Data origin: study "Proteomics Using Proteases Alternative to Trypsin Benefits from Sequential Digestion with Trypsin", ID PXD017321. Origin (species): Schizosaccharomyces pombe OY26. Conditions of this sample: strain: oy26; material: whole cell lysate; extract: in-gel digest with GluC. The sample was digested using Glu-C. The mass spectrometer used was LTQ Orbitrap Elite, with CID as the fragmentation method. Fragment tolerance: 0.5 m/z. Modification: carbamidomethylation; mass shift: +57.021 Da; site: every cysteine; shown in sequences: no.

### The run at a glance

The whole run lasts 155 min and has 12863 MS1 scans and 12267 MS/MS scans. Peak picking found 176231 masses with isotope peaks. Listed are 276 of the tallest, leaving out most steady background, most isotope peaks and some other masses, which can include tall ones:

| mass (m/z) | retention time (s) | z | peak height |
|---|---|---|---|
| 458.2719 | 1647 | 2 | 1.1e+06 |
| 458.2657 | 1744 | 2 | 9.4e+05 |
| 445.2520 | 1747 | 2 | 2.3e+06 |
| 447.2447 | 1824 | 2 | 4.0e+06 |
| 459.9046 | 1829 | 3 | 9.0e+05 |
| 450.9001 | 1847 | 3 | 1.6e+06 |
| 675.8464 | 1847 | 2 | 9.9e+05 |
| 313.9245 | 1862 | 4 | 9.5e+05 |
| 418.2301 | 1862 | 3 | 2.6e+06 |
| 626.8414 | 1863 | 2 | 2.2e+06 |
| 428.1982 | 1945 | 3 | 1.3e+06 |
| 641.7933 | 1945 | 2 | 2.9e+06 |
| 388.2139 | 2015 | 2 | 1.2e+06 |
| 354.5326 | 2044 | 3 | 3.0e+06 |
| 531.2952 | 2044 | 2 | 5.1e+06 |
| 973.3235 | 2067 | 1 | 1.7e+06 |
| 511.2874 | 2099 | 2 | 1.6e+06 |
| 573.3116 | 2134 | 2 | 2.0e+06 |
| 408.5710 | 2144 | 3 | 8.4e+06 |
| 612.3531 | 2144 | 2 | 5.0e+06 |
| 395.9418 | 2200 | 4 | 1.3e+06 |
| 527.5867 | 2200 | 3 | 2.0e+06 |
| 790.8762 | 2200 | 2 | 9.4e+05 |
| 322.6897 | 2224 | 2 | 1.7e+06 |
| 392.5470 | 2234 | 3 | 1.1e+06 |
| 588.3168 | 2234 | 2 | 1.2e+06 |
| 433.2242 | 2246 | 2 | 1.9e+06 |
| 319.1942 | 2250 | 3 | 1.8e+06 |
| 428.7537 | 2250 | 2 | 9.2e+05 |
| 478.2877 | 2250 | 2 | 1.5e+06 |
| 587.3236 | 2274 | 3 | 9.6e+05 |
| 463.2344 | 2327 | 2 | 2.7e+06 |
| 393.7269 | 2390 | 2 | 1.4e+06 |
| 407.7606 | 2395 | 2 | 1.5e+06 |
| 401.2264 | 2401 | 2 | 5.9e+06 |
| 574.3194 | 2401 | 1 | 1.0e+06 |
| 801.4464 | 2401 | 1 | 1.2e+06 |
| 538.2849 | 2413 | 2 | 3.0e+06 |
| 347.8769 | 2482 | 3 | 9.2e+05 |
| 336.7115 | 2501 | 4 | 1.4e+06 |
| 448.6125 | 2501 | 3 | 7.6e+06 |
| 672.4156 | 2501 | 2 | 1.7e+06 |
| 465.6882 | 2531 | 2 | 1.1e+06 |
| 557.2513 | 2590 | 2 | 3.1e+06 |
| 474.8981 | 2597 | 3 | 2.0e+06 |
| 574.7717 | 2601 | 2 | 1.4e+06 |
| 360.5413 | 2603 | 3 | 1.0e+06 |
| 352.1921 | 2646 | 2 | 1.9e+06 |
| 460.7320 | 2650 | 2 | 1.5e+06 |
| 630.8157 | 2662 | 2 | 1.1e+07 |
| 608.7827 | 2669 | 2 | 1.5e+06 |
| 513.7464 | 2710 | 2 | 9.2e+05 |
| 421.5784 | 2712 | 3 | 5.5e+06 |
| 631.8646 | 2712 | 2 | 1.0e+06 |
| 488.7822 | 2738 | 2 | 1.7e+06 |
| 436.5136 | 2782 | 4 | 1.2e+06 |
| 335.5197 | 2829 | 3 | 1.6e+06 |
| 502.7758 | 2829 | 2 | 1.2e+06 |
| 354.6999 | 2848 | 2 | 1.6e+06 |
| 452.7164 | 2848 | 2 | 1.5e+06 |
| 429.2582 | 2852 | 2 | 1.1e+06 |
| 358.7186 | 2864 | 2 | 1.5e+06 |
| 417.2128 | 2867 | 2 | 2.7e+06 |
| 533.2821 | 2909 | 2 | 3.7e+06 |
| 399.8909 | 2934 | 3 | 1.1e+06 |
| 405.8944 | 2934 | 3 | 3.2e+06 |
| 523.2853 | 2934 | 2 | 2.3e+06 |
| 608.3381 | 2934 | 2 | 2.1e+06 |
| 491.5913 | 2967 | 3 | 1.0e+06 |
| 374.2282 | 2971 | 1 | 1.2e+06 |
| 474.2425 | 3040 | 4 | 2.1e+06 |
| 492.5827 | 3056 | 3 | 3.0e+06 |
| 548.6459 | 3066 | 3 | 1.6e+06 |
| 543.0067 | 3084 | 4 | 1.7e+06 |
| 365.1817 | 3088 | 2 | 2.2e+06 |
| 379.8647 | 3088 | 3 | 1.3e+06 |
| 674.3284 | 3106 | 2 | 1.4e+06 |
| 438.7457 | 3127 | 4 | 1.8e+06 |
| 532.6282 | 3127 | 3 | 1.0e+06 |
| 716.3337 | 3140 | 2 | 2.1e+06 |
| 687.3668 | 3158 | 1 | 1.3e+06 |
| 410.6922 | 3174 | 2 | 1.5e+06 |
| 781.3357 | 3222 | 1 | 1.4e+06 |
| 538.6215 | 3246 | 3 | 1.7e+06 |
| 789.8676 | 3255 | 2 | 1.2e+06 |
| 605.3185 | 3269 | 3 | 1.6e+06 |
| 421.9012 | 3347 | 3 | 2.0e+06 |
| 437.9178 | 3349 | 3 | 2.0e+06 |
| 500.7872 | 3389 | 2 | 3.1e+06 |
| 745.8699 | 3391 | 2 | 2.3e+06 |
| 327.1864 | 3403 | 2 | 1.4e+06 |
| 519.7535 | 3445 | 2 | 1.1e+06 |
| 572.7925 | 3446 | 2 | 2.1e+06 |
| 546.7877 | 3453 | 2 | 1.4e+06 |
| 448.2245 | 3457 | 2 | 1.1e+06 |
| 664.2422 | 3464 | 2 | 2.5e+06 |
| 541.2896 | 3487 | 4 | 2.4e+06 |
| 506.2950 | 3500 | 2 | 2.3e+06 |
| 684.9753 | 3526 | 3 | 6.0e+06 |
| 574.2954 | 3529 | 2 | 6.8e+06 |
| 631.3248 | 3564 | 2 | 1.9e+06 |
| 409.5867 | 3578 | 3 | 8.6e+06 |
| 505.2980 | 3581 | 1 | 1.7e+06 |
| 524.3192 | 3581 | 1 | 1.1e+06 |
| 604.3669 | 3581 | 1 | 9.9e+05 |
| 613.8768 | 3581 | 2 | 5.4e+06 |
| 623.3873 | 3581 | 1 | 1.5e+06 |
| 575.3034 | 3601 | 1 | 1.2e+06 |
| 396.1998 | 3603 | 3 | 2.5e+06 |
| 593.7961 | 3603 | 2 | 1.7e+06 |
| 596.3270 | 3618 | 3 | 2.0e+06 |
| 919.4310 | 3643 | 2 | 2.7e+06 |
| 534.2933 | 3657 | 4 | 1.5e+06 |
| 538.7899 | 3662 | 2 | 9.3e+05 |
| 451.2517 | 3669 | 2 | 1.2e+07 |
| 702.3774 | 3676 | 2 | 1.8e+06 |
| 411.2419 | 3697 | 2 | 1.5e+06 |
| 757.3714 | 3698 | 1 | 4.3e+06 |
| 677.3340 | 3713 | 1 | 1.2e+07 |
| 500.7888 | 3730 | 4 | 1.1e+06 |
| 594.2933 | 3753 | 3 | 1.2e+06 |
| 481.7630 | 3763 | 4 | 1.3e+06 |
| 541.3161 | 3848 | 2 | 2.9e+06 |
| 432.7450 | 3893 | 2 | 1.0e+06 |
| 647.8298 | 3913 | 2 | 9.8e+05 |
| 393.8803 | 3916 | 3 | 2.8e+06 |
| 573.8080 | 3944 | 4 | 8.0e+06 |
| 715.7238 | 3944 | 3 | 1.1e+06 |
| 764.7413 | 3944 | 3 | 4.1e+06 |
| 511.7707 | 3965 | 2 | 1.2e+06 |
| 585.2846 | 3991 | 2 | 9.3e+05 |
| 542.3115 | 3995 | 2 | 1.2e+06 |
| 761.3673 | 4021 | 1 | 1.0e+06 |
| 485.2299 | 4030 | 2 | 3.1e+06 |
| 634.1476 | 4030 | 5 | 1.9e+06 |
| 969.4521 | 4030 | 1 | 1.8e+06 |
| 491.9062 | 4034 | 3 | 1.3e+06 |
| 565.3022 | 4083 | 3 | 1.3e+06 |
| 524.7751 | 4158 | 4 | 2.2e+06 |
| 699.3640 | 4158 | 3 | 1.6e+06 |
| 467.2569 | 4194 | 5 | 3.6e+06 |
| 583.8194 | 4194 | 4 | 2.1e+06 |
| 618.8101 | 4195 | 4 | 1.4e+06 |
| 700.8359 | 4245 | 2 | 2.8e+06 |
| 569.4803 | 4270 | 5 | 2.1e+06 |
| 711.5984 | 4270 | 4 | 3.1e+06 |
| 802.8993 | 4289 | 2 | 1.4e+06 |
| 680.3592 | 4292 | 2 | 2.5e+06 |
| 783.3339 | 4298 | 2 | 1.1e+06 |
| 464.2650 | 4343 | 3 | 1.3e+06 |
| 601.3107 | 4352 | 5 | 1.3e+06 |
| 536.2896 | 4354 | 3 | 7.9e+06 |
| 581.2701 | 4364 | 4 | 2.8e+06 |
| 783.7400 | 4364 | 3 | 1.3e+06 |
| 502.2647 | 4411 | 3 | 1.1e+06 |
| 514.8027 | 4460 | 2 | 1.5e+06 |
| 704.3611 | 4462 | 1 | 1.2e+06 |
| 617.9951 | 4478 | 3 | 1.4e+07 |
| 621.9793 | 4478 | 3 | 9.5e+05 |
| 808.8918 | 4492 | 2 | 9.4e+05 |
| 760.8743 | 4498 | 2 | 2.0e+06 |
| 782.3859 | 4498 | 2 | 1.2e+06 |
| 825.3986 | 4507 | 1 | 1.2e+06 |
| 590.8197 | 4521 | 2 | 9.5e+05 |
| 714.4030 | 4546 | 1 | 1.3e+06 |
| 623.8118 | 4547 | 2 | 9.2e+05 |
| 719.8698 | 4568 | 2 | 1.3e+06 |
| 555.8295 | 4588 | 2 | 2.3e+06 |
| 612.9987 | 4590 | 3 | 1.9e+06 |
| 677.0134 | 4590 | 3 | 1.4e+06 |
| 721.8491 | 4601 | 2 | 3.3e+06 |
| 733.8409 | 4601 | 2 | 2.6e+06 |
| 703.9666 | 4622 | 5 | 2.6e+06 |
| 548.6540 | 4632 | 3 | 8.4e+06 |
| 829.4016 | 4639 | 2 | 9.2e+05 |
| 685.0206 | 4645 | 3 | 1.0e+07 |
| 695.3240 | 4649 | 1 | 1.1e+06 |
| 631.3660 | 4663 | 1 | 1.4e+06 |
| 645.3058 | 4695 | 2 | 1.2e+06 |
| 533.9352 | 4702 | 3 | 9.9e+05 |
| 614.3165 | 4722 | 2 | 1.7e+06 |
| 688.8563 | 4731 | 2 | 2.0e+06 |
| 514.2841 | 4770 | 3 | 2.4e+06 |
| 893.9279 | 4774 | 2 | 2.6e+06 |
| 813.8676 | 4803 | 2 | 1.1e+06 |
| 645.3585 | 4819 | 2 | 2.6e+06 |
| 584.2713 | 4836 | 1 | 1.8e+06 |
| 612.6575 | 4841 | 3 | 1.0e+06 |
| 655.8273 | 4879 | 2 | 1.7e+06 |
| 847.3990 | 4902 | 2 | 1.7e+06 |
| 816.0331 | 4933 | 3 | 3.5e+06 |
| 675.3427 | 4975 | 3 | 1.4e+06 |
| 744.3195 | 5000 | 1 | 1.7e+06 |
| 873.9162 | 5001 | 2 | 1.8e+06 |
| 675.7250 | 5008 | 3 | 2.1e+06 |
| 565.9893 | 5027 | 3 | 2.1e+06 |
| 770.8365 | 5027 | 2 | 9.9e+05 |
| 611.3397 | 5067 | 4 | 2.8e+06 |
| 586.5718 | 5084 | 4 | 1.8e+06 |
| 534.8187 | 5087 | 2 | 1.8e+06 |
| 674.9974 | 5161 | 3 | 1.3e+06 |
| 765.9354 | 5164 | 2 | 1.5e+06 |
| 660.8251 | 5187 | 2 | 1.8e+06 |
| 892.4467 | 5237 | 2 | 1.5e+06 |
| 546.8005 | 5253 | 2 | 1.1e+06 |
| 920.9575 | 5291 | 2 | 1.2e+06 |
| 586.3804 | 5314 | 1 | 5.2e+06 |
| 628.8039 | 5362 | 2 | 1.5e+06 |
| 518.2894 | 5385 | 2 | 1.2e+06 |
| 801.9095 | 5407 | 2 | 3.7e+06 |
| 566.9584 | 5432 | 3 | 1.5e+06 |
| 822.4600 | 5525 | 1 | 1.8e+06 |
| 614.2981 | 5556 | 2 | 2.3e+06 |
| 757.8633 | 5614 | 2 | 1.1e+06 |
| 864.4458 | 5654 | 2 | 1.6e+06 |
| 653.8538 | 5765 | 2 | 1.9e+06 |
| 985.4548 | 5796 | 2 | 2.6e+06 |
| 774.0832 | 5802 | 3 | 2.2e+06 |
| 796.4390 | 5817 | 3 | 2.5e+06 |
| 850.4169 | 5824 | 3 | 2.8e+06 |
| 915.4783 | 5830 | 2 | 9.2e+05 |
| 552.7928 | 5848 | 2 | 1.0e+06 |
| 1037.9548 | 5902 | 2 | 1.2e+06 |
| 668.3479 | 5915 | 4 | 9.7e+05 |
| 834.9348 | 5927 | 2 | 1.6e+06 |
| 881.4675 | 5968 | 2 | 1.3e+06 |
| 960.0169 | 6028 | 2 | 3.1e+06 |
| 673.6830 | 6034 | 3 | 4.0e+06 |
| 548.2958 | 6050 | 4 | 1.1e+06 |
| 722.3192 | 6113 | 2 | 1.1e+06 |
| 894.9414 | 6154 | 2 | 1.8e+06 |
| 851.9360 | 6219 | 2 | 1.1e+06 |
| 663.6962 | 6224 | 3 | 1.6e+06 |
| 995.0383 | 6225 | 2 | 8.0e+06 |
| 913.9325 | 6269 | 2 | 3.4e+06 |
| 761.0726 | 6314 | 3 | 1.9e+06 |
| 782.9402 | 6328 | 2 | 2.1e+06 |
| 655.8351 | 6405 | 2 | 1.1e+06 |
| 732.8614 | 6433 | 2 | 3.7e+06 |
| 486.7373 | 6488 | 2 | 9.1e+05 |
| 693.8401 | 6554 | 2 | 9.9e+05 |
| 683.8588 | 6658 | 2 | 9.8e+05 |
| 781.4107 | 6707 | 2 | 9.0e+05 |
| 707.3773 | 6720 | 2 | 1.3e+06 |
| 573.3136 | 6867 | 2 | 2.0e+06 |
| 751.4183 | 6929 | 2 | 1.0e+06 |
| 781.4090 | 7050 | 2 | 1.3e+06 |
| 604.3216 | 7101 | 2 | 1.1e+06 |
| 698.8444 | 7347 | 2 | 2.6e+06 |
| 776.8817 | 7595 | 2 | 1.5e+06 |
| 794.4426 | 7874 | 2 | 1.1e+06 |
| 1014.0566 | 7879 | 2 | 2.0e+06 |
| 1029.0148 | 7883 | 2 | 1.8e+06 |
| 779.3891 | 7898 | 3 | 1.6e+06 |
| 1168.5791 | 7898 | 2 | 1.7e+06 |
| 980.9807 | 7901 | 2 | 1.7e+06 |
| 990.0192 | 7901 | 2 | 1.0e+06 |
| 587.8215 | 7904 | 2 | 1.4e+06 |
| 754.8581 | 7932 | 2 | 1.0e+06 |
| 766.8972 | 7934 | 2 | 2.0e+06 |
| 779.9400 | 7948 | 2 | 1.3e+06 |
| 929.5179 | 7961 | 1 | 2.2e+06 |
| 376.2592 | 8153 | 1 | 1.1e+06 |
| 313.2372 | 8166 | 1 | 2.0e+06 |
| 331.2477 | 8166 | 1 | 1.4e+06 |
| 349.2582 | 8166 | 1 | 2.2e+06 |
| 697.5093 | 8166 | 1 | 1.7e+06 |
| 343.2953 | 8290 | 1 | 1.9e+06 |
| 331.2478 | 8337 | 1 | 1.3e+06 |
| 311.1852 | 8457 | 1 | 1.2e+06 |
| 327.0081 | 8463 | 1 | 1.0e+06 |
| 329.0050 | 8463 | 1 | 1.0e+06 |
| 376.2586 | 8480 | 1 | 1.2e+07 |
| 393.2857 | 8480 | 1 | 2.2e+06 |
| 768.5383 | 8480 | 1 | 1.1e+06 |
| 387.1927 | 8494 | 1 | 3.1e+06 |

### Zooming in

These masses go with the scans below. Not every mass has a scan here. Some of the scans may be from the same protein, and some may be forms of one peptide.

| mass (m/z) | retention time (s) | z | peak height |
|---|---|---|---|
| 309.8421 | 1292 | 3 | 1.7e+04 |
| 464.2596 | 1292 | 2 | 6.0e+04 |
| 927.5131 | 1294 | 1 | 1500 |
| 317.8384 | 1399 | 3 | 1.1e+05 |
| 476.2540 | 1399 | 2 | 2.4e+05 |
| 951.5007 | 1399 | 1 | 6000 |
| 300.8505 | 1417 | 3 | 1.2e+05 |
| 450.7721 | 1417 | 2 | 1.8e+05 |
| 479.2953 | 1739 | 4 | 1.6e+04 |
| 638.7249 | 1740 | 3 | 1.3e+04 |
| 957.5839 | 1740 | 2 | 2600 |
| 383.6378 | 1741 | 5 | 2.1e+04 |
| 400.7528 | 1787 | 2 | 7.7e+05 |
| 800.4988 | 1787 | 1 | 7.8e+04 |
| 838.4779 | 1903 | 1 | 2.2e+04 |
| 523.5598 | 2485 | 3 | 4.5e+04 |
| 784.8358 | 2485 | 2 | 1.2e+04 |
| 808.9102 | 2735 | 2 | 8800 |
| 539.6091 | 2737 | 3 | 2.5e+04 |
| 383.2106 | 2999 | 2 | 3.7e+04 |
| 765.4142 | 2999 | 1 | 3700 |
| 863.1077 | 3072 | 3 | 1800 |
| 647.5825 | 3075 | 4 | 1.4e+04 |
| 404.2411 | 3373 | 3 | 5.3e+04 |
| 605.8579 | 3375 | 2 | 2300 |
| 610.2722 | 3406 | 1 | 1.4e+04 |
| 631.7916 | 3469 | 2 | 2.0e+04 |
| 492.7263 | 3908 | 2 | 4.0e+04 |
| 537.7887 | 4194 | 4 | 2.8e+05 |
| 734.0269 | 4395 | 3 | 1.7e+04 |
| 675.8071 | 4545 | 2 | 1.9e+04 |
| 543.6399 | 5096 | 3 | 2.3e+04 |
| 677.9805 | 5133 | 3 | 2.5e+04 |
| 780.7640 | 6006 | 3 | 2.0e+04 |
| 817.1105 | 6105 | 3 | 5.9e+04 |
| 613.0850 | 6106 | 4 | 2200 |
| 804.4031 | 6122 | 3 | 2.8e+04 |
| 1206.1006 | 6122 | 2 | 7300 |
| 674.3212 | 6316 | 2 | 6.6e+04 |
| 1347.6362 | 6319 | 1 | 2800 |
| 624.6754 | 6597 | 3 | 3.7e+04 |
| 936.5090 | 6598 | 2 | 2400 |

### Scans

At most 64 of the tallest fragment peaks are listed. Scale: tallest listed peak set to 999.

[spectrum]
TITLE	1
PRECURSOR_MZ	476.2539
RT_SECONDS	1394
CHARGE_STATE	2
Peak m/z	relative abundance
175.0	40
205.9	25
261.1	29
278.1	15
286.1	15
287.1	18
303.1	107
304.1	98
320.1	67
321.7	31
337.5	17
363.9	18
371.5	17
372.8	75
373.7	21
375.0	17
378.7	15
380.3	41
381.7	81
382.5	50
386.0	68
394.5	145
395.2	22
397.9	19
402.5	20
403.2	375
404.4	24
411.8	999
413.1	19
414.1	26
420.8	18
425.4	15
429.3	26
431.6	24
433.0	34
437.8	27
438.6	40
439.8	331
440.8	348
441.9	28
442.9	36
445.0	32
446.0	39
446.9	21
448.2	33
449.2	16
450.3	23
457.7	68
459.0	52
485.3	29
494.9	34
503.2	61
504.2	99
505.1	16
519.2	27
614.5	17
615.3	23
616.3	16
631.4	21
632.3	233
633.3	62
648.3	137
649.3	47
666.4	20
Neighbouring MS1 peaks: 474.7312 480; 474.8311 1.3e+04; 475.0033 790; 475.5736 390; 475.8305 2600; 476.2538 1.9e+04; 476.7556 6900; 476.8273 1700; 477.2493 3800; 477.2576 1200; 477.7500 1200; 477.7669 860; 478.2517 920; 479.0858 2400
Annotated peaks: 304.1 y2; 504.2 y4; 632.3 y5; 394.5 y6++; 320.1 b2; 448.2 b3; 519.2 b4; 648.3 b5; 403.2 b6++; 615.3 y5-NH3; 303.1 b2-NH3; 505.1 y4 13C; 633.3 y5 13C; 649.3 b5 13C
Ranked matches: {"YRKAERE": "99%"}
Protein: Large ribosomal subunit protein uL30C (rpl701, O60143)

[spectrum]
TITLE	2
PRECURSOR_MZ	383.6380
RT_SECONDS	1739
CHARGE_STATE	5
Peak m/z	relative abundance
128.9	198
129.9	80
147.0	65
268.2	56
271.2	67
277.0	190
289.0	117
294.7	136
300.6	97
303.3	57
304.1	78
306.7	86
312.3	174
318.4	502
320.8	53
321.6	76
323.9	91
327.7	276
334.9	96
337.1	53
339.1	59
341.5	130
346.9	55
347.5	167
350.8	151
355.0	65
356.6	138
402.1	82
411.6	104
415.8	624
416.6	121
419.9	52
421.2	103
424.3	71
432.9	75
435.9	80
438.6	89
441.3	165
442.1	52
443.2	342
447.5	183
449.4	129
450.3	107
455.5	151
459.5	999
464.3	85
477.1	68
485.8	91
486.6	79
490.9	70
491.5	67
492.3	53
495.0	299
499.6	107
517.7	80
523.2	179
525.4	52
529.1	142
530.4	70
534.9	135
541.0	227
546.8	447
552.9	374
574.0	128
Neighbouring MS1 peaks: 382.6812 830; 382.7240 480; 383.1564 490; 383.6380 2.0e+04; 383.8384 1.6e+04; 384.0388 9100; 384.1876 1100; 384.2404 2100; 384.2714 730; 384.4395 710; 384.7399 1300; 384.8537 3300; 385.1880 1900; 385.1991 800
Annotated peaks: 147.0 y1; 415.8 y8++; 495.0 y10++; 530.4 y11++; 574.0 y12++; 499.6 b10++; 424.3 b4-NH3; 441.3 b4 or y4-H2O; 459.5 y9++ or y4
Ranked matches: {"KKAIKAKSAASSARGQAIK": "99%"}
Protein: Large ribosomal subunit protein eL24A (rpl2401, Q92354) (or a close relative)

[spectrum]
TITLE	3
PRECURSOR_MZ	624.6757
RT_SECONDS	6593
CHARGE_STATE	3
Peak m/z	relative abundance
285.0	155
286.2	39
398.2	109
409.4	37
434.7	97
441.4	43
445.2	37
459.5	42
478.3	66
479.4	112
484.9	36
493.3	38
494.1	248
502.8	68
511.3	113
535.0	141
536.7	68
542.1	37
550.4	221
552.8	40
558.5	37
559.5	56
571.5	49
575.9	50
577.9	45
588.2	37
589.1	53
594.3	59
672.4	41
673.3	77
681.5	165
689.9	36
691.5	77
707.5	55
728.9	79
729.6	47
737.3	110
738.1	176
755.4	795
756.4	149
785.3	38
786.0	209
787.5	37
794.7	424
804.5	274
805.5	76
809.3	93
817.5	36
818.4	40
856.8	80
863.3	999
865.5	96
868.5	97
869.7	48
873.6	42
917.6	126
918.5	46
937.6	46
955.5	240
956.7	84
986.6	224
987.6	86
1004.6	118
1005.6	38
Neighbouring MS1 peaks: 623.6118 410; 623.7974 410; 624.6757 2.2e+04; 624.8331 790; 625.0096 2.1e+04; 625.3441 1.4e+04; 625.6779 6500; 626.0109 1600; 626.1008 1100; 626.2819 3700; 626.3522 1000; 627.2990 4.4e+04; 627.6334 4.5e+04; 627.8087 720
Annotated peaks: 285.0 y2; 398.2 y3; 511.3 y4; 755.4 y6; 868.5 y7; 434.7 y7++; 955.5 y8; 478.3 y8++; 535.0 y9++; 809.3 y14++; 865.5 y15++; 441.4 b5; 691.5 b7; 804.5 b8; 917.6 b9; 459.5 b9++; 1004.6 b10; 502.8 b10++; 559.5 b11++; 681.5 b13++; 738.1 b14++; 794.7 b15++; 863.3 b16++; 493.3 y4-H2O; 737.3 y6-H2O; 986.6 b10-H2O; 550.4 b11-H2O++; 756.4 y6 13C; 805.5 b8 13C; 869.7 y7 13C; 918.5 b9 13C; 956.7 y8 13C; 987.6 b10-H2O 13C; 1005.6 b10 13C
Ranked matches: {"AALGKYSILSIEDLIHE": "99%"}
Protein: Large ribosomal subunit protein uL30C (rpl701, O60143)

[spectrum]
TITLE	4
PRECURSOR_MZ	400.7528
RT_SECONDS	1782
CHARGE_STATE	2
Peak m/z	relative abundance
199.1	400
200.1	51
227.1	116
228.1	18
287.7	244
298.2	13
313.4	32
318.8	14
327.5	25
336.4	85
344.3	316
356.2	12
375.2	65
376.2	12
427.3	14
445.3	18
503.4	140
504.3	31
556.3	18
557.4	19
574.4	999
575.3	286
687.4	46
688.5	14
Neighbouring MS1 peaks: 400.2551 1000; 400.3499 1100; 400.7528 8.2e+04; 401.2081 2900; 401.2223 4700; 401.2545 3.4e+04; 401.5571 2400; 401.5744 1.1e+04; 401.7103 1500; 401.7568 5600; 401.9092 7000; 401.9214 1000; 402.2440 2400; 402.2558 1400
Annotated peaks: 375.2 y3; 503.4 y4; 574.4 y5; 287.7 y5++; 687.4 y6; 344.3 y6++; 227.1 b2; 298.2 b3; 327.5 b6++; 199.1 a2; 376.2 y3 13C; 504.3 y4 13C; 575.3 y5 13C; 688.5 y6 13C
Ranked matches: {"LIAKRAE": "98%"}
Protein: Large ribosomal subunit protein uL30C (rpl701, O60143) (or a close relative)

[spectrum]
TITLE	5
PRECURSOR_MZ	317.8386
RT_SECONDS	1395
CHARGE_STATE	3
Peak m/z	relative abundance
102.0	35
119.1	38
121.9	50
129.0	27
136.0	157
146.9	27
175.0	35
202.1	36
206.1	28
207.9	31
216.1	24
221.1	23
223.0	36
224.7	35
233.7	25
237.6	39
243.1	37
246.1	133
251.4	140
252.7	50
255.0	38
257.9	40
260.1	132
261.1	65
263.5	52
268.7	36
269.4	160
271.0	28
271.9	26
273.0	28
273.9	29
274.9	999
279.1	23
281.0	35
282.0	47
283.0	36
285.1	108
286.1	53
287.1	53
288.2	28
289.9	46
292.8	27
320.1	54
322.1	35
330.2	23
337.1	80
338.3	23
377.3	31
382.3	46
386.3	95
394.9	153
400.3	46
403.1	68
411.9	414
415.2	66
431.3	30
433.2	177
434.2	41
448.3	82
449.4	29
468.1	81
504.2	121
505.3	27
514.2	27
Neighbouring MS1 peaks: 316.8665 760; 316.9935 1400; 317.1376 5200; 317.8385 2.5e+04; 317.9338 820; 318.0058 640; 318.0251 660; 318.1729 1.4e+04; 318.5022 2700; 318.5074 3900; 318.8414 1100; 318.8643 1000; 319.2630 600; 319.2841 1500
Same neutral mass as scan 1, in a different charge state and at about the same time. The peaks in common include scan 1's b2, b3, y4 and y6++.
Annotated peaks: 433.2 y3; 504.2 y4; 394.9 y6++; 320.1 b2; 448.3 b3; 260.1 b4++; 251.4 b4-H2O++; 136.0 Y immonium; 434.2 y3 13C; 449.4 b3 13C; 505.3 y4 13C
Ranked matches: {"YRKAERE": "99%"}
Protein: Large ribosomal subunit protein uL30C (rpl701, O60143)

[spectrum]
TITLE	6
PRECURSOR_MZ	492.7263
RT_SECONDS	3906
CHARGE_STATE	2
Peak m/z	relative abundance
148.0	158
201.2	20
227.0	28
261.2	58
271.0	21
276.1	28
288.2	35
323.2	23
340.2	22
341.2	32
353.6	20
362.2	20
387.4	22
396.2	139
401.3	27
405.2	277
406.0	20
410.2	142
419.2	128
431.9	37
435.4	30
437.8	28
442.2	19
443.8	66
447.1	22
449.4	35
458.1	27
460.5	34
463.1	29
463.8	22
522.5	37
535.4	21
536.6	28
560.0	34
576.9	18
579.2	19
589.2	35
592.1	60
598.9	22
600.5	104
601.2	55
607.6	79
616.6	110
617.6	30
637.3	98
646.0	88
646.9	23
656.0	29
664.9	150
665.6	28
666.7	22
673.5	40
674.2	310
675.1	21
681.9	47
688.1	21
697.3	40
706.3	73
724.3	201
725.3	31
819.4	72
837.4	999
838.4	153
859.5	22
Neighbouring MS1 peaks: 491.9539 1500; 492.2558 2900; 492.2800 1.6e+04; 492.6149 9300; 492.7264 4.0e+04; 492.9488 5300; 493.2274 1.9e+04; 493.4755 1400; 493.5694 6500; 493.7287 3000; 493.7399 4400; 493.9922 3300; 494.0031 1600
Annotated peaks: 148.0 y1; 261.2 y2; 463.1 y4; 697.3 y6; 288.2 b2; 637.3 b5; 724.3 b6; 837.4 b7; 419.2 b7++; 706.3 b6-H2O; 819.4 b7-H2O; 725.3 b6 13C; 838.4 b7 13C
Ranked matches: {"MRFSDSIE": "99%"}
Protein: Vacuolar transporter chaperone complex subunit 2 (vtc2, O13718)

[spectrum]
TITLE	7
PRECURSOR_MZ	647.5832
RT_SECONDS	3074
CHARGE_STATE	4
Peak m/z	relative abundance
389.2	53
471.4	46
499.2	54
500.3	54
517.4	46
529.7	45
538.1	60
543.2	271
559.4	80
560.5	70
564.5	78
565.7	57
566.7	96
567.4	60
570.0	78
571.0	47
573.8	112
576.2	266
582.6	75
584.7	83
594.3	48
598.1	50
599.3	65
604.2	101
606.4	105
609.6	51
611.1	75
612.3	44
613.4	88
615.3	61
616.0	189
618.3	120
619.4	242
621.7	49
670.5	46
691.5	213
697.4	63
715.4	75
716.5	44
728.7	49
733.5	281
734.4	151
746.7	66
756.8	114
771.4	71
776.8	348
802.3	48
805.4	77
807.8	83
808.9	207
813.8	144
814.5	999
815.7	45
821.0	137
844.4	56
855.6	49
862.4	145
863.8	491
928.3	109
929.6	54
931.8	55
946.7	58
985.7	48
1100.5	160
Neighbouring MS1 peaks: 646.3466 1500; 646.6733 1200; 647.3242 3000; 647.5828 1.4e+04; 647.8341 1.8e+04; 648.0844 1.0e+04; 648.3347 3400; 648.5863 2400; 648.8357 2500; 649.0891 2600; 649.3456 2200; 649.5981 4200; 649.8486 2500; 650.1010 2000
Annotated peaks: 389.2 y3; 517.4 y4; 618.3 y5; 733.5 y6; 862.4 y7; 598.1 b11++; 756.8 b14++; 543.2 b15+++; 863.8 b16++; 576.2 b16+++; 928.3 b17++; 619.4 b17+++; 985.7 b18++; 1100.5 b20++; 776.8 b21+++; 715.4 y6-H2O; 734.4 y6 13C
Ranked matches: {"KLVGKNPAEKEDTTDVEDTQKLE": "90%"}
Protein: Uncharacterized protein C13E7.07 (SPBC13E7.07, Q9P6R3)

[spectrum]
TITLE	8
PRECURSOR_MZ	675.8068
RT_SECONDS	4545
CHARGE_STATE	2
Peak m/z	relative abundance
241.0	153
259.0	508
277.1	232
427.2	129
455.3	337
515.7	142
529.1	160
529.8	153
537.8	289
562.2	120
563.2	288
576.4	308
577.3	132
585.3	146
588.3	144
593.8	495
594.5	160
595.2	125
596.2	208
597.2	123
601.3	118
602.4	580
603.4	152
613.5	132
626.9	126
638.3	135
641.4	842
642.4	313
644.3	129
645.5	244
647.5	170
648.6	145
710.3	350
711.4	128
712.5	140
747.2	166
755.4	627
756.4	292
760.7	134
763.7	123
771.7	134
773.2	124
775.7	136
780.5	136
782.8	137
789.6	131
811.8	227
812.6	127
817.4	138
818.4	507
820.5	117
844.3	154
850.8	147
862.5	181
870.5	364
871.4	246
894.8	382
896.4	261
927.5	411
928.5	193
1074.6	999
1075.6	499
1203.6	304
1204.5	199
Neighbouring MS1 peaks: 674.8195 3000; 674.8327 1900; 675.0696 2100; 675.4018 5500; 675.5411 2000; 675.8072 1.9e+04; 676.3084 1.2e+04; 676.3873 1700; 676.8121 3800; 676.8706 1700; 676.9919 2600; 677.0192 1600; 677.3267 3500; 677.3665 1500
Annotated peaks: 277.1 y2; 596.2 y5; 710.3 y6; 896.4 y7; 455.3 b4; 641.4 b5; 755.4 b6; 870.5 b7; 927.5 b8; 1074.6 b9; 1203.6 b10; 602.4 b10++; 642.4 b5 13C; 711.4 y6 13C; 756.4 b6 13C; 871.4 b7 13C; 928.5 b8 13C; 1075.6 b9 13C; 1204.5 b10 13C
Ranked matches: {"RINAWNDGFEE": "99%"}
Protein: Ribosomal RNA-processing protein 14-N (rrp14n, O14279)

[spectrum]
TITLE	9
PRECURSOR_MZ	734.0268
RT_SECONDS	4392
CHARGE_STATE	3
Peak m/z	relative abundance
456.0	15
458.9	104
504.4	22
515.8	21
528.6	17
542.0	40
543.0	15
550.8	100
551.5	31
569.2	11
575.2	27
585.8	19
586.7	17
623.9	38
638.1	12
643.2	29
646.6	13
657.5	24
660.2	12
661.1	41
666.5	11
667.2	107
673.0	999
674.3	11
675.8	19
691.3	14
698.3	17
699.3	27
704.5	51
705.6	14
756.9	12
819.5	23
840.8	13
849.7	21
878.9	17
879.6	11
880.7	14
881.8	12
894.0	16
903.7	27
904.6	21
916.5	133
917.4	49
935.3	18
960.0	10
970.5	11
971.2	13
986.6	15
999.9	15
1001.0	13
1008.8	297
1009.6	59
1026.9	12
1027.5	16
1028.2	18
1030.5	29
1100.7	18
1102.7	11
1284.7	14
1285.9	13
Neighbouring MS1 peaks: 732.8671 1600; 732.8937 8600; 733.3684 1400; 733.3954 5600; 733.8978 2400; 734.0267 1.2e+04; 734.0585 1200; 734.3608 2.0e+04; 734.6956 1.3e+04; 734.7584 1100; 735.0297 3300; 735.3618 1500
Annotated peaks: 504.4 y4; 575.2 y5; 704.5 y6; 819.5 y7; 916.5 y8; 458.9 y8++; 1030.5 y9; 515.8 y9++; 903.7 y16++; 1008.8 y18++; 673.0 y18+++; 643.2 b12++; 705.6 y6 13C; 917.4 y8 13C
Ranked matches: {"AIPLSRDQTGMNPDEASRLE": "99%"}
Protein: Protein phosphatase 2C homolog C10F6.17c (SPAC10F6.17c, O14189)

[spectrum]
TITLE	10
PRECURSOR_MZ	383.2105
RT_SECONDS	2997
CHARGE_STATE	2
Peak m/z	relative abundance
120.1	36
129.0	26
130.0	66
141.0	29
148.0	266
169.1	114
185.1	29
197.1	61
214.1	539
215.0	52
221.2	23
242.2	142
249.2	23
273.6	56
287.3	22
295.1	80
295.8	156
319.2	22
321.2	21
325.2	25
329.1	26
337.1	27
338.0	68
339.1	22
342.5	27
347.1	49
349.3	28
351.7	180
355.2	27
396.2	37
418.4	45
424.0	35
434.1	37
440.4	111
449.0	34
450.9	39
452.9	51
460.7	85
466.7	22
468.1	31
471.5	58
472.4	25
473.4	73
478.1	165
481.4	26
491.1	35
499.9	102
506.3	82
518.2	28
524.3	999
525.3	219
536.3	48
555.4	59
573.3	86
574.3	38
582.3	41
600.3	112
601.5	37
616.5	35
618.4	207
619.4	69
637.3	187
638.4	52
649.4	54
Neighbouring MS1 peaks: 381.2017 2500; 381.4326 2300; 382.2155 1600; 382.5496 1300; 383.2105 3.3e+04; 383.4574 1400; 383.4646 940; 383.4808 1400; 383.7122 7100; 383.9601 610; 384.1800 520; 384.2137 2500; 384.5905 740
Annotated peaks: 148.0 y1; 524.3 y5; 637.3 y6; 242.2 b2; 471.5 b5; 618.4 b6; 506.3 y5-H2O; 600.3 b6-H2O; 214.1 a2; 120.1 F immonium; 525.3 y5 13C; 638.4 y6 13C
Ranked matches: {"KIASAFE": "95%"}
Protein: DNA repair protein rhp57 (rhp57, Q9UUL2)

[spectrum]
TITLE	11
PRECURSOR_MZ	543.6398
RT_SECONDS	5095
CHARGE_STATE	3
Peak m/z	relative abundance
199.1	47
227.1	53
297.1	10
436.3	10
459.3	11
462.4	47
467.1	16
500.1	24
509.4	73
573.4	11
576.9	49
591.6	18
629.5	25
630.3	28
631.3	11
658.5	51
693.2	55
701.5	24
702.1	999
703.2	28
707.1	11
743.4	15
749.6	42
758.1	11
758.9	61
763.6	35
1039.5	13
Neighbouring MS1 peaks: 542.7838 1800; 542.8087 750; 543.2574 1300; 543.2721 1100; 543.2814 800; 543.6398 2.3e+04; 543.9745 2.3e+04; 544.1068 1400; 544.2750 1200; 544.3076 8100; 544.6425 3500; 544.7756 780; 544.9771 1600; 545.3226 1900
Annotated peaks: 630.3 y4; 743.4 y5; 1039.5 y8; 576.9 y9++; 658.5 y10++; 702.1 y11++; 758.9 y12++; 227.1 b2; 199.1 a2; 631.3 y4 13C
Ranked matches: {"LLSYIPAKLYYRE": "99%"}
Protein: Ribosomal RNA-processing protein 14-N (rrp14n, O14279)

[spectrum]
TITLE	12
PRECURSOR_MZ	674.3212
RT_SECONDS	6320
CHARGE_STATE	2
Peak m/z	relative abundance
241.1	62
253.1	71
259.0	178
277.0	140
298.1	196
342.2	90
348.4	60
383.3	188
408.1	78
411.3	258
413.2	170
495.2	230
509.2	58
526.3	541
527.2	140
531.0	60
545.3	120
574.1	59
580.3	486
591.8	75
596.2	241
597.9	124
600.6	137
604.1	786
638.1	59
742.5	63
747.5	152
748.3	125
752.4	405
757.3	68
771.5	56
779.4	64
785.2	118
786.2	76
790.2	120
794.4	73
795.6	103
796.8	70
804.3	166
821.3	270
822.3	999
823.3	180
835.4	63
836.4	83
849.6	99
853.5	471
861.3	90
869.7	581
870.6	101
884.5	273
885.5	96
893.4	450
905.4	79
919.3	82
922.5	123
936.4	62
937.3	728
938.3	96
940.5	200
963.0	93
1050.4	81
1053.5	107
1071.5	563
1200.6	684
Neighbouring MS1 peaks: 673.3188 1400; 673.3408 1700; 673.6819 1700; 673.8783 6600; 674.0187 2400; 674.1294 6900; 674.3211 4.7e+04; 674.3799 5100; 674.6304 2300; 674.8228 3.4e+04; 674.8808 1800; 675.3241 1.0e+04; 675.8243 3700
Annotated peaks: 277.0 y2; 408.1 y3; 495.2 y4; 596.2 y5; 822.3 y7; 937.3 y8; 1050.4 y9; 298.1 b3; 411.3 b4; 526.3 b5; 752.4 b7; 853.5 b8; 940.5 b9; 1071.5 b10; 1200.6 b11; 259.0 y2-H2O; 804.3 y7-H2O; 919.3 y8-H2O; 509.2 b5-NH3; 835.4 b8-H2O; 922.5 b9-H2O; 1053.5 b10-H2O; 383.3 a4; 527.2 b5 13C; 823.3 y7 13C; 938.3 y8 13C
Ranked matches: {"IALIDPETSMEE": "99%"}
Protein: Protein sds23/moc1 (sds23, Q09826)

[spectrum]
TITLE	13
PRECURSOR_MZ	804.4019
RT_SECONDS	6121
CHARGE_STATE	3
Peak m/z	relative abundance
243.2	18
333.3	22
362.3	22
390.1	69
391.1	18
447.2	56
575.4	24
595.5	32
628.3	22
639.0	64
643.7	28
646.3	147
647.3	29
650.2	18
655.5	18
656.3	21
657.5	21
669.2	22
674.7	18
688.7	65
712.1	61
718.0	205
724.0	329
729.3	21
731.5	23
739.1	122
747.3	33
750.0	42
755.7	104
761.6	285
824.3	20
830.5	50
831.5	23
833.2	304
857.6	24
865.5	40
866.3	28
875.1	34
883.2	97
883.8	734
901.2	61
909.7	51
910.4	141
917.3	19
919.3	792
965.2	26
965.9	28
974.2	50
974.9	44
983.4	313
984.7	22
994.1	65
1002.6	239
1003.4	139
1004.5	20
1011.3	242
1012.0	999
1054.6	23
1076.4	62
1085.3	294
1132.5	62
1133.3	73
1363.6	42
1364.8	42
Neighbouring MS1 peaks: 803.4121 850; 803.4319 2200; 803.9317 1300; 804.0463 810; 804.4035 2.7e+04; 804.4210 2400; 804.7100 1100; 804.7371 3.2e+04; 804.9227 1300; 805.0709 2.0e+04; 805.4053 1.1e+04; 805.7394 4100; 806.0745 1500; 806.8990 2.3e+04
Annotated peaks: 731.5 y6; 595.5 y11++; 639.0 y12++; 688.7 y13++; 739.1 y14++; 833.2 y16++; 883.8 y17++; 919.3 y18++; 983.4 y19++; 1012.0 y20++; 1085.3 y21++; 724.0 y21+++; 761.6 y22+++; 243.2 b2; 390.1 b3; 447.2 b4; 575.4 b5; 646.3 b6; 747.3 b7; 1002.6 y20-H2O++; 628.3 b6-H2O; 729.3 b7-H2O; 830.5 b8-H2O; 718.0 y21-H2O+++ or y21-NH3+++; 755.7 b22+++ or y22-H2O+++; 910.4 y18-NH3++ or y18-H2O++; 391.1 b3 13C; 647.3 b6 13C; 831.5 b8-H2O 13C
Ranked matches: {"[+42.0106]-SLFGQATTSTVSNATGDLKKDVE": "99%"}
Protein: Poly(A)+ RNA export protein (rae1, P41838)

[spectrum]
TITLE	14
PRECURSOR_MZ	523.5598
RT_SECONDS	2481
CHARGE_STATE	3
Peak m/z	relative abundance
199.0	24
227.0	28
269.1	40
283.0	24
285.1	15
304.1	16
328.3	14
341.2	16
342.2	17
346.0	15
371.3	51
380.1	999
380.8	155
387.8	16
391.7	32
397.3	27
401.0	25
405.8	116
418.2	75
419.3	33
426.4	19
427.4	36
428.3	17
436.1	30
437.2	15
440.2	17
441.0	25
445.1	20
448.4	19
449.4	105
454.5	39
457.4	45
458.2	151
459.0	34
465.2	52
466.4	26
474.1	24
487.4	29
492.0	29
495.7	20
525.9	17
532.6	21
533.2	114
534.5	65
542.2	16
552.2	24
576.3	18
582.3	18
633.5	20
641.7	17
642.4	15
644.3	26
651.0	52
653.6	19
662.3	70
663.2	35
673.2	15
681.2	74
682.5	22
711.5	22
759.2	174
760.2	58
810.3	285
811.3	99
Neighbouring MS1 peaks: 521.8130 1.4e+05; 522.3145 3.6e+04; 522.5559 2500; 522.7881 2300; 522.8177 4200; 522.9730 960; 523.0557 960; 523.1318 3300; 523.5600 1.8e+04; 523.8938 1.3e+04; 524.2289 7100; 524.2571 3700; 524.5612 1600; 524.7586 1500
Annotated peaks: 418.2 y3; 533.2 y4; 662.3 y5; 759.2 y6; 380.1 y6++; 269.1 b2; 465.2 b4; 552.2 b5; 681.2 b6; 810.3 b7; 405.8 b7++; 644.3 y5-H2O; 760.2 y6 13C; 811.3 b7 13C
Ranked matches: {"MHPVSEEPEDNRE": "99%"}
Protein: Vacuolar transporter chaperone complex subunit 2 (vtc2, O13718)

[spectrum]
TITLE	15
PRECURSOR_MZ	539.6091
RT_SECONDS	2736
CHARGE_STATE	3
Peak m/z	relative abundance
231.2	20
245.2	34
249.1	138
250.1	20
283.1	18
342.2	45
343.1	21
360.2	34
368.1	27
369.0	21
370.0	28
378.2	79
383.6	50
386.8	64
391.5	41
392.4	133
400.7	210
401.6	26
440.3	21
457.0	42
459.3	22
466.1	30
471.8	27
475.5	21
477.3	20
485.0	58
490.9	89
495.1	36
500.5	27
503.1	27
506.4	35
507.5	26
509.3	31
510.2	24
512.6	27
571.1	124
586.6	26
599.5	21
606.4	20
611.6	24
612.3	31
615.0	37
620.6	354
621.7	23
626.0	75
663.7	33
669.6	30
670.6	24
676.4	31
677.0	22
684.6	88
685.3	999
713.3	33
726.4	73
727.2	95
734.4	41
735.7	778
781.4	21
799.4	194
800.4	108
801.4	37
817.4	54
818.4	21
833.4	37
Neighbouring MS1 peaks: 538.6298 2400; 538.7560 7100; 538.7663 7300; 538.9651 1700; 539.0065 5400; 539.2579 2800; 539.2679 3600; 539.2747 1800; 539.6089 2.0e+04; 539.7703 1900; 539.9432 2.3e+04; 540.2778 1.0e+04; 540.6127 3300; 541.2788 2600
Annotated peaks: 249.1 y2; 378.2 y3; 477.3 y4; 817.4 y7; 400.7 b8++; 571.1 b11++; 620.6 b12++; 685.3 b13++; 735.7 b14++; 490.9 b14+++; 799.4 y7-H2O; 818.4 y7 13C
Ranked matches: {"KSKGVSNVPNEVETE": "99%"}
Protein: Ribosome biogenesis protein erb1 (erb1, O74399)

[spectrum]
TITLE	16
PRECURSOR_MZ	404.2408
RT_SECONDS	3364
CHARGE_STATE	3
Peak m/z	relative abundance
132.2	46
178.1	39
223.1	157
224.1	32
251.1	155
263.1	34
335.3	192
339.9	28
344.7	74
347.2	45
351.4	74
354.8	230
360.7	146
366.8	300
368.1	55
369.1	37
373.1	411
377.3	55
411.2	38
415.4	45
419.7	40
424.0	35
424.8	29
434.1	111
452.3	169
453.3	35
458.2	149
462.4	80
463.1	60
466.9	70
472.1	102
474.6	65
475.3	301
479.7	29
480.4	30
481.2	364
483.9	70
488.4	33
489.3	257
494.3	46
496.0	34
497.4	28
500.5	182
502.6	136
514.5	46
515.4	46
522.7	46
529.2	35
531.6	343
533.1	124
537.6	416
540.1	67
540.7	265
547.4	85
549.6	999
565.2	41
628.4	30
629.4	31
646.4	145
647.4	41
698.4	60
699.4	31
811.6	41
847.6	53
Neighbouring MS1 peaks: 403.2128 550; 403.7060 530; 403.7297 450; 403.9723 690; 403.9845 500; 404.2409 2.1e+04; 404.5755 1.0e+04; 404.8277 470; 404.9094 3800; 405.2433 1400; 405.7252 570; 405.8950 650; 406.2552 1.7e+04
Annotated peaks: 132.2 y1; 263.1 y2; 547.4 y4; 646.4 y5; 481.2 y8++; 537.6 y9++; 251.1 b2; 452.3 b4; 475.3 b8++; 540.7 b9++; 360.7 b9+++; 373.1 y3-H2O; 434.1 b4-H2O; 531.6 b9-H2O++; 223.1 a2; 453.3 b4 13C
Ranked matches: {"HINSLVRKML": "99%"}
Protein: Large ribosomal subunit protein uL30C (rpl701, O60143)

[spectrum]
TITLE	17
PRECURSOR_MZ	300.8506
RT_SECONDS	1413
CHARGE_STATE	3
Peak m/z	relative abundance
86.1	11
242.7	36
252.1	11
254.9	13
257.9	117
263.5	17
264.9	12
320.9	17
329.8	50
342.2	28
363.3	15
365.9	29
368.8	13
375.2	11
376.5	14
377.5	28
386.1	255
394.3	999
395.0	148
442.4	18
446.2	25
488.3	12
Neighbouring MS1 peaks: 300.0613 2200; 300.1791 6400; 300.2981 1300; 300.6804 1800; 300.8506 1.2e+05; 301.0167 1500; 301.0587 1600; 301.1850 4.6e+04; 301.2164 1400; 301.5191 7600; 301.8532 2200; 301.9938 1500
Annotated peaks: 446.2 y4; 365.9 y6++; 394.3 y7++; 342.2 b6++; 377.5 b7++; 386.1 y7-NH3++
Ranked matches: {"LGRKARAE": "99%"}
Protein: Large ribosomal subunit protein uL30C (rpl701, O60143)

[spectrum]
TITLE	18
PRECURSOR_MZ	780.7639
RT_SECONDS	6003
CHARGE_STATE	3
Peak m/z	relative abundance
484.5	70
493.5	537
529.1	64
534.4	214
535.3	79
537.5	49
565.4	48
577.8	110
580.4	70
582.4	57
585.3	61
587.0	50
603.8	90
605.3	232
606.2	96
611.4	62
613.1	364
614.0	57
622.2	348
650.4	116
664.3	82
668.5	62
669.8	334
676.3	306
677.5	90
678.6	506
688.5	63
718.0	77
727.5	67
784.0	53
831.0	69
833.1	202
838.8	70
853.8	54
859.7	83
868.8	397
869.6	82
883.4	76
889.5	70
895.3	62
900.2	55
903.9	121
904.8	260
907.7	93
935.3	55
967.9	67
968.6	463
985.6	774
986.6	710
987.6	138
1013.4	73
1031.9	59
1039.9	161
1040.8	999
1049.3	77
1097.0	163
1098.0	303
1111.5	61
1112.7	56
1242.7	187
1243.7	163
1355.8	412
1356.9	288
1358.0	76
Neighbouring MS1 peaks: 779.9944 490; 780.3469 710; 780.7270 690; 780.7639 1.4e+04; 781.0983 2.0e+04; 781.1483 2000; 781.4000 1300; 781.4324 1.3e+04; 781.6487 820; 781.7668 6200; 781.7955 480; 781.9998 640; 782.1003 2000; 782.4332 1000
Annotated peaks: 534.4 y5; 605.3 y6; 676.3 y7; 985.6 y10; 493.5 y10++; 1242.7 b12; 622.2 b12++; 1355.8 b13; 678.6 b13++; 833.1 b16++; 868.8 b17++; 903.9 b18++; 1097.0 b22++; 718.0 b14-H2O++; 859.7 b17-H2O++; 1039.9 b21++ or y20-NH3++; 535.3 y5 13C; 606.2 y6 13C; 677.5 y7 13C; 1243.7 b12 13C; 1356.9 b13 13C
Ranked matches: {"ASSILIDRDLSALPIVAAKGSNE": "90%"}
Protein: Protein sds23/moc1 (sds23, Q09826)

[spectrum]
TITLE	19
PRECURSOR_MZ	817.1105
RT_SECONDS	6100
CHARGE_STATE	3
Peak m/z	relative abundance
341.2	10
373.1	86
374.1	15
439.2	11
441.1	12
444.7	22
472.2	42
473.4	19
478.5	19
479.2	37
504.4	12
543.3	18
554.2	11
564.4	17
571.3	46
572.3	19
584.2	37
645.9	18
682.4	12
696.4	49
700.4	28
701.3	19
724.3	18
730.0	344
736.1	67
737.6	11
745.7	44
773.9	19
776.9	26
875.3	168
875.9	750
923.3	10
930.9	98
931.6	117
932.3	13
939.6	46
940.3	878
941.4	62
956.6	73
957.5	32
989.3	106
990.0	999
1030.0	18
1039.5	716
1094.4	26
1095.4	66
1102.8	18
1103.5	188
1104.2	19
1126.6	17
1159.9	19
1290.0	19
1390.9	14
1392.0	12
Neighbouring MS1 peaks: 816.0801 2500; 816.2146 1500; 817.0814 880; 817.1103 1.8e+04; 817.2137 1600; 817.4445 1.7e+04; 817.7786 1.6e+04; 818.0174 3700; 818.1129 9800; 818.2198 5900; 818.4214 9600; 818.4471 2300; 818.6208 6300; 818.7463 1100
Annotated peaks: 956.6 y8; 479.2 y8++; 1126.6 y10; 696.4 y12++; 745.7 y13++; 875.9 y15++; 584.2 y15+++; 940.3 y16++; 990.0 y17++; 1039.5 y18++; 1103.5 y19++; 736.1 y19+++; 373.1 b3; 472.2 b4; 571.3 b5; 700.4 b6; 939.6 y8-NH3; 930.9 y16-H2O++; 374.1 b3 13C; 473.4 b4 13C; 572.3 b5 13C; 957.5 y8 13C
Ranked matches: {"MLQVVEPYVTYGIPNLKTVRE": "99%"}
Protein: Large ribosomal subunit protein uL30C (rpl701, O60143)

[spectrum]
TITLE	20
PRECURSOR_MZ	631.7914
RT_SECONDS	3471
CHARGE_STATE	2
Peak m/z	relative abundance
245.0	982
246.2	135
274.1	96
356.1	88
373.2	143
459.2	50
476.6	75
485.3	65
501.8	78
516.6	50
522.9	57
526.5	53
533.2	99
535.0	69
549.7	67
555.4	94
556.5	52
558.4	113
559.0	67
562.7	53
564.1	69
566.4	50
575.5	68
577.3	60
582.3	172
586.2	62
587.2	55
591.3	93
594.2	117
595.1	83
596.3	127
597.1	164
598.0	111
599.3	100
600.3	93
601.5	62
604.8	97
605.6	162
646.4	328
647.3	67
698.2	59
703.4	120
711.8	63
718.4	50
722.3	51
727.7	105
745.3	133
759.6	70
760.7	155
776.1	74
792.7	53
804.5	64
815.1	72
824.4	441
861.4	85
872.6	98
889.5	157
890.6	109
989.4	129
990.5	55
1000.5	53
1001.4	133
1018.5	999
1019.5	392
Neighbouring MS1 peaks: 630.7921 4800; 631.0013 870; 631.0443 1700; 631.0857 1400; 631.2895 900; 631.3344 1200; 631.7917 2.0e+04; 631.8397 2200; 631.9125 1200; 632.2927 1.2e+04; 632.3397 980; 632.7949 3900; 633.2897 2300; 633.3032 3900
Annotated peaks: 245.0 y2; 861.4 y7; 989.4 y8; 575.5 y9++; 274.1 b2; 533.2 b4; 646.4 b5; 889.5 b7; 1018.5 b8; 558.4 b9++; 356.1 y3-H2O; 485.3 y4-H2O; 1000.5 b8-H2O; 1001.4 b8-NH3; 647.3 b5 13C; 890.6 b7 13C; 1019.5 b8 13C
Ranked matches: {"LCKMINEEPE": "99%"}
Protein: Uncharacterized J domain-containing protein C3E7.11c (SPBC3E7.11c, O59731)

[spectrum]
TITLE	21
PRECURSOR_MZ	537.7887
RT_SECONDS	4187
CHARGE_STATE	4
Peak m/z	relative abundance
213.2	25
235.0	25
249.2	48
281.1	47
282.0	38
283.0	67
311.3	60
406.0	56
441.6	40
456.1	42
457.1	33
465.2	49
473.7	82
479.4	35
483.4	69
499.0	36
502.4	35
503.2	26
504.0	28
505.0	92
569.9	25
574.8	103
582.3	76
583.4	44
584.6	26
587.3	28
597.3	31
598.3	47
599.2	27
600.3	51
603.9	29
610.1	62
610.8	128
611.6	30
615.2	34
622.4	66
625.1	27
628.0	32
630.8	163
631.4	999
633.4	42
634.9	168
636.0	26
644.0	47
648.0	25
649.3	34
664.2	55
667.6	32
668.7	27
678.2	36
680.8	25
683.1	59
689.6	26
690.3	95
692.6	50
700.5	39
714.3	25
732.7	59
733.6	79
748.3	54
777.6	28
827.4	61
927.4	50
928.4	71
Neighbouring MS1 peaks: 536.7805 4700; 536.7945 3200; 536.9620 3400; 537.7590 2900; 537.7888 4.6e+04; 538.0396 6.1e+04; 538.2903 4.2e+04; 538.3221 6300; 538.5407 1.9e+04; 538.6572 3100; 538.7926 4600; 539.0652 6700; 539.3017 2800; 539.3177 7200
Annotated peaks: no ion series assigned
Ranked matches: none found

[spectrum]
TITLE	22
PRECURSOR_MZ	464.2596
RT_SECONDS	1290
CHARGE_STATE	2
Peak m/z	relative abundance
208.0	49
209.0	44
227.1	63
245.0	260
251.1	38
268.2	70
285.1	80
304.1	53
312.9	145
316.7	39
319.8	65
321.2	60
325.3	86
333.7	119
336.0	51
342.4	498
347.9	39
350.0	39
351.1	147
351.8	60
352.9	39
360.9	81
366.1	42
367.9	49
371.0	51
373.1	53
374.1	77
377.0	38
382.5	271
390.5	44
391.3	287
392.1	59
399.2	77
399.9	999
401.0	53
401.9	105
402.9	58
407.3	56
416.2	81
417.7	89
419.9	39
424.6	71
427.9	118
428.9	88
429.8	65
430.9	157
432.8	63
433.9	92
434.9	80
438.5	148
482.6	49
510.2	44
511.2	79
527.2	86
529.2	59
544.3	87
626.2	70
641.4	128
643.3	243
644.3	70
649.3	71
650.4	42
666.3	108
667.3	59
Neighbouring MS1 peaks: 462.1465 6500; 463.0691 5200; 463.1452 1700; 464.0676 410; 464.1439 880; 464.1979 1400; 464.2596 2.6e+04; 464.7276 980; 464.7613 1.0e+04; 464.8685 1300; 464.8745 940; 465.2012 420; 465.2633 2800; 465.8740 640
Annotated peaks: 245.0 y2; 529.2 y4; 643.3 y5; 399.9 y6++; 285.1 b2; 399.2 b3; 527.2 b4; 342.4 b5++; 227.1 y2-H2O; 511.2 y4-H2O; 626.2 y5-NH3; 510.2 b4-NH3; 666.3 b5-NH3; 644.3 y5 13C; 667.3 b5-NH3 13C
Ranked matches: {"KRNQRPE": "99%"}
Protein: Large ribosomal subunit protein eL24A (rpl2401, Q92354) (or a close relative)

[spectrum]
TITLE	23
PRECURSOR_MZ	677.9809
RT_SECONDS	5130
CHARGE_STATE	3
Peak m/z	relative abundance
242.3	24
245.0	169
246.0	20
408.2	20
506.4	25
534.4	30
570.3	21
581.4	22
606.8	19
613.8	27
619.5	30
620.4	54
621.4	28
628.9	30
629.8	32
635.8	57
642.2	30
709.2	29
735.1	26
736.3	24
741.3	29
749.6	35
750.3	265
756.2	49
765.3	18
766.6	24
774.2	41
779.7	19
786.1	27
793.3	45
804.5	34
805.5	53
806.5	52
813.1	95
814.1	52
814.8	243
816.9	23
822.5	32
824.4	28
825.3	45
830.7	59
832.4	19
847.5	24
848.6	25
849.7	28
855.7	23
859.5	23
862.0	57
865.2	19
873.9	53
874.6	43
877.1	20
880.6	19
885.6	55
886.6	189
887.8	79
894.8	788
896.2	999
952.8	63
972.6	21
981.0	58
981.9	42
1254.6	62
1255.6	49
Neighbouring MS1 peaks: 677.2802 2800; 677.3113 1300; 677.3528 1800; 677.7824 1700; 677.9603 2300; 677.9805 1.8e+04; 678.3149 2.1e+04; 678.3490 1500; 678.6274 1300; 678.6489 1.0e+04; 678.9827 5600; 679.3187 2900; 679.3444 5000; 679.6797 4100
Annotated peaks: 245.0 y2; 408.2 y3; 750.3 y11++; 814.8 y12++; 896.2 y13++; 981.0 y15++; 242.3 b3; 534.4 b5; 813.1 b13++; 894.8 b14++
Ranked matches: {"AGIYEPWRDKYMNYPE": "99%"}
Protein: Vacuolar transporter chaperone complex subunit 2 (vtc2, O13718)

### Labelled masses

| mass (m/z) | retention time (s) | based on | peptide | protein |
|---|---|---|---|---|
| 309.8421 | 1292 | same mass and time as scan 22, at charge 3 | KRNQRPE | rpl2401 (or a close relative) |
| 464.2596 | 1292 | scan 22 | KRNQRPE | rpl2401 (or a close relative) |
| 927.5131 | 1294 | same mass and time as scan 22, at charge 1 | KRNQRPE | rpl2401 (or a close relative) |
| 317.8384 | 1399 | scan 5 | YRKAERE | rpl701 |
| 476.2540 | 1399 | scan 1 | YRKAERE | rpl701 |
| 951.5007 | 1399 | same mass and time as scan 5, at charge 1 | YRKAERE | rpl701 |
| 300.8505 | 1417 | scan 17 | LGRKARAE | rpl701 |
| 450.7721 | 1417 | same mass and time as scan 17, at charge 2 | LGRKARAE | rpl701 |
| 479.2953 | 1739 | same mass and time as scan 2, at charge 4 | KKAIKAKSAASSARGQAIK | rpl2401 (or a close relative) |
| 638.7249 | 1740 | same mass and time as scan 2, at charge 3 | KKAIKAKSAASSARGQAIK | rpl2401 (or a close relative) |
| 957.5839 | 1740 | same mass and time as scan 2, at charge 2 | KKAIKAKSAASSARGQAIK | rpl2401 (or a close relative) |
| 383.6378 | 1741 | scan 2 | KKAIKAKSAASSARGQAIK | rpl2401 (or a close relative) |
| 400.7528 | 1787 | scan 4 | LIAKRAE | rpl701 (or a close relative) |
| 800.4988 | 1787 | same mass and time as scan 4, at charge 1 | LIAKRAE | rpl701 (or a close relative) |
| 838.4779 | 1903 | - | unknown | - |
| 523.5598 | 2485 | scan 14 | MHPVSEEPEDNRE | vtc2 |
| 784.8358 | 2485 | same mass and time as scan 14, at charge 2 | MHPVSEEPEDNRE | vtc2 |
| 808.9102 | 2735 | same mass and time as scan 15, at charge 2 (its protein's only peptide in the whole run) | KSKGVSNVPNEVETE | erb1 (rests on one peptide) |
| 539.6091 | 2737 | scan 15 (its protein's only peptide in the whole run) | KSKGVSNVPNEVETE | erb1 (rests on one peptide) |
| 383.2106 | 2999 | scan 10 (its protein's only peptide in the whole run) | KIASAFE | rhp57 (rests on one peptide) |
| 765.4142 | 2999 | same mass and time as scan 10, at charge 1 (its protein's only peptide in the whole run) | KIASAFE | rhp57 (rests on one peptide) |
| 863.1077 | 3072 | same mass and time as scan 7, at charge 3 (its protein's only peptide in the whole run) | KLVGKNPAEKEDTTDVEDTQKLE | SPBC13E7.07 (rests on one peptide) |
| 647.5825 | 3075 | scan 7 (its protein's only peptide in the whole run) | KLVGKNPAEKEDTTDVEDTQKLE | SPBC13E7.07 (rests on one peptide) |
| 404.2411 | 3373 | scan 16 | HINSLVRKML | rpl701 |
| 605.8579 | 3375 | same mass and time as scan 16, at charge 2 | HINSLVRKML | rpl701 |
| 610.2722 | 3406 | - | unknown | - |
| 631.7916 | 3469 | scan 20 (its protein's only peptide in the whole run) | LCKMINEEPE | SPBC3E7.11c (rests on one peptide) |
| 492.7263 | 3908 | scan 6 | MRFSDSIE | vtc2 |
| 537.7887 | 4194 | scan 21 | unknown | - |
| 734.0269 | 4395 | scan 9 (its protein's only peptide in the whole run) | AIPLSRDQTGMNPDEASRLE | SPAC10F6.17c (rests on one peptide) |
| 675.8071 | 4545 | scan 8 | RINAWNDGFEE | rrp14n |
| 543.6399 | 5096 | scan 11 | LLSYIPAKLYYRE | rrp14n |
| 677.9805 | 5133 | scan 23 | AGIYEPWRDKYMNYPE | vtc2 |
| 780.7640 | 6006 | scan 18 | ASSILIDRDLSALPIVAAKGSNE | sds23 |
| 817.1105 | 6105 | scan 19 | MLQVVEPYVTYGIPNLKTVRE | rpl701 |
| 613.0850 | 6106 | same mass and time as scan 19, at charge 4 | MLQVVEPYVTYGIPNLKTVRE | rpl701 |
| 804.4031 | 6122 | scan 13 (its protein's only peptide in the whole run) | [+42.0106]-SLFGQATTSTVSNATGDLKKDVE | rae1 (rests on one peptide) |
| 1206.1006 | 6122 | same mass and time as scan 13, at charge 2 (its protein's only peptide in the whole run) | [+42.0106]-SLFGQATTSTVSNATGDLKKDVE | rae1 (rests on one peptide) |
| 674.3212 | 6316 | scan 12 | IALIDPETSMEE | sds23 |
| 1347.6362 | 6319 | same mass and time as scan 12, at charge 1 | IALIDPETSMEE | sds23 |
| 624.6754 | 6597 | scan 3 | AALGKYSILSIEDLIHE | rpl701 |
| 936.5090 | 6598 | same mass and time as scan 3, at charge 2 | AALGKYSILSIEDLIHE | rpl701 |

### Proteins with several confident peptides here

- Scans 1, 3, 4, 5, 16, 17 and 19: 6 peptides of Large ribosomal subunit protein uL30C (rpl701, O60143). These scans cover residues 51-57, 63-69, 73-80, 134-154, 179-195 and 242-251 of its 251 residues. 1 of the peptides could also come from a close relative.
- Scans 2 and 22: 2 peptides of Large ribosomal subunit protein eL24A (rpl2401, Q92354). These scans cover residues 93-99 and 123-141 of its 149 residues. Each could also come from a close relative.
- Scans 6, 14 and 23: 3 peptides of Vacuolar transporter chaperone complex subunit 2 (vtc2, O13718). These scans cover residues 1-24 and 547-559 of its 734 residues.
- Scans 8 and 11: 2 peptides of Ribosomal RNA-processing protein 14-N (rrp14n, O14279). These scans cover residues 7-30 of its 154 residues.
- Scans 12 and 18: 2 peptides of Protein sds23/moc1 (sds23, Q09826). These scans cover residues 55-89 of its 408 residues.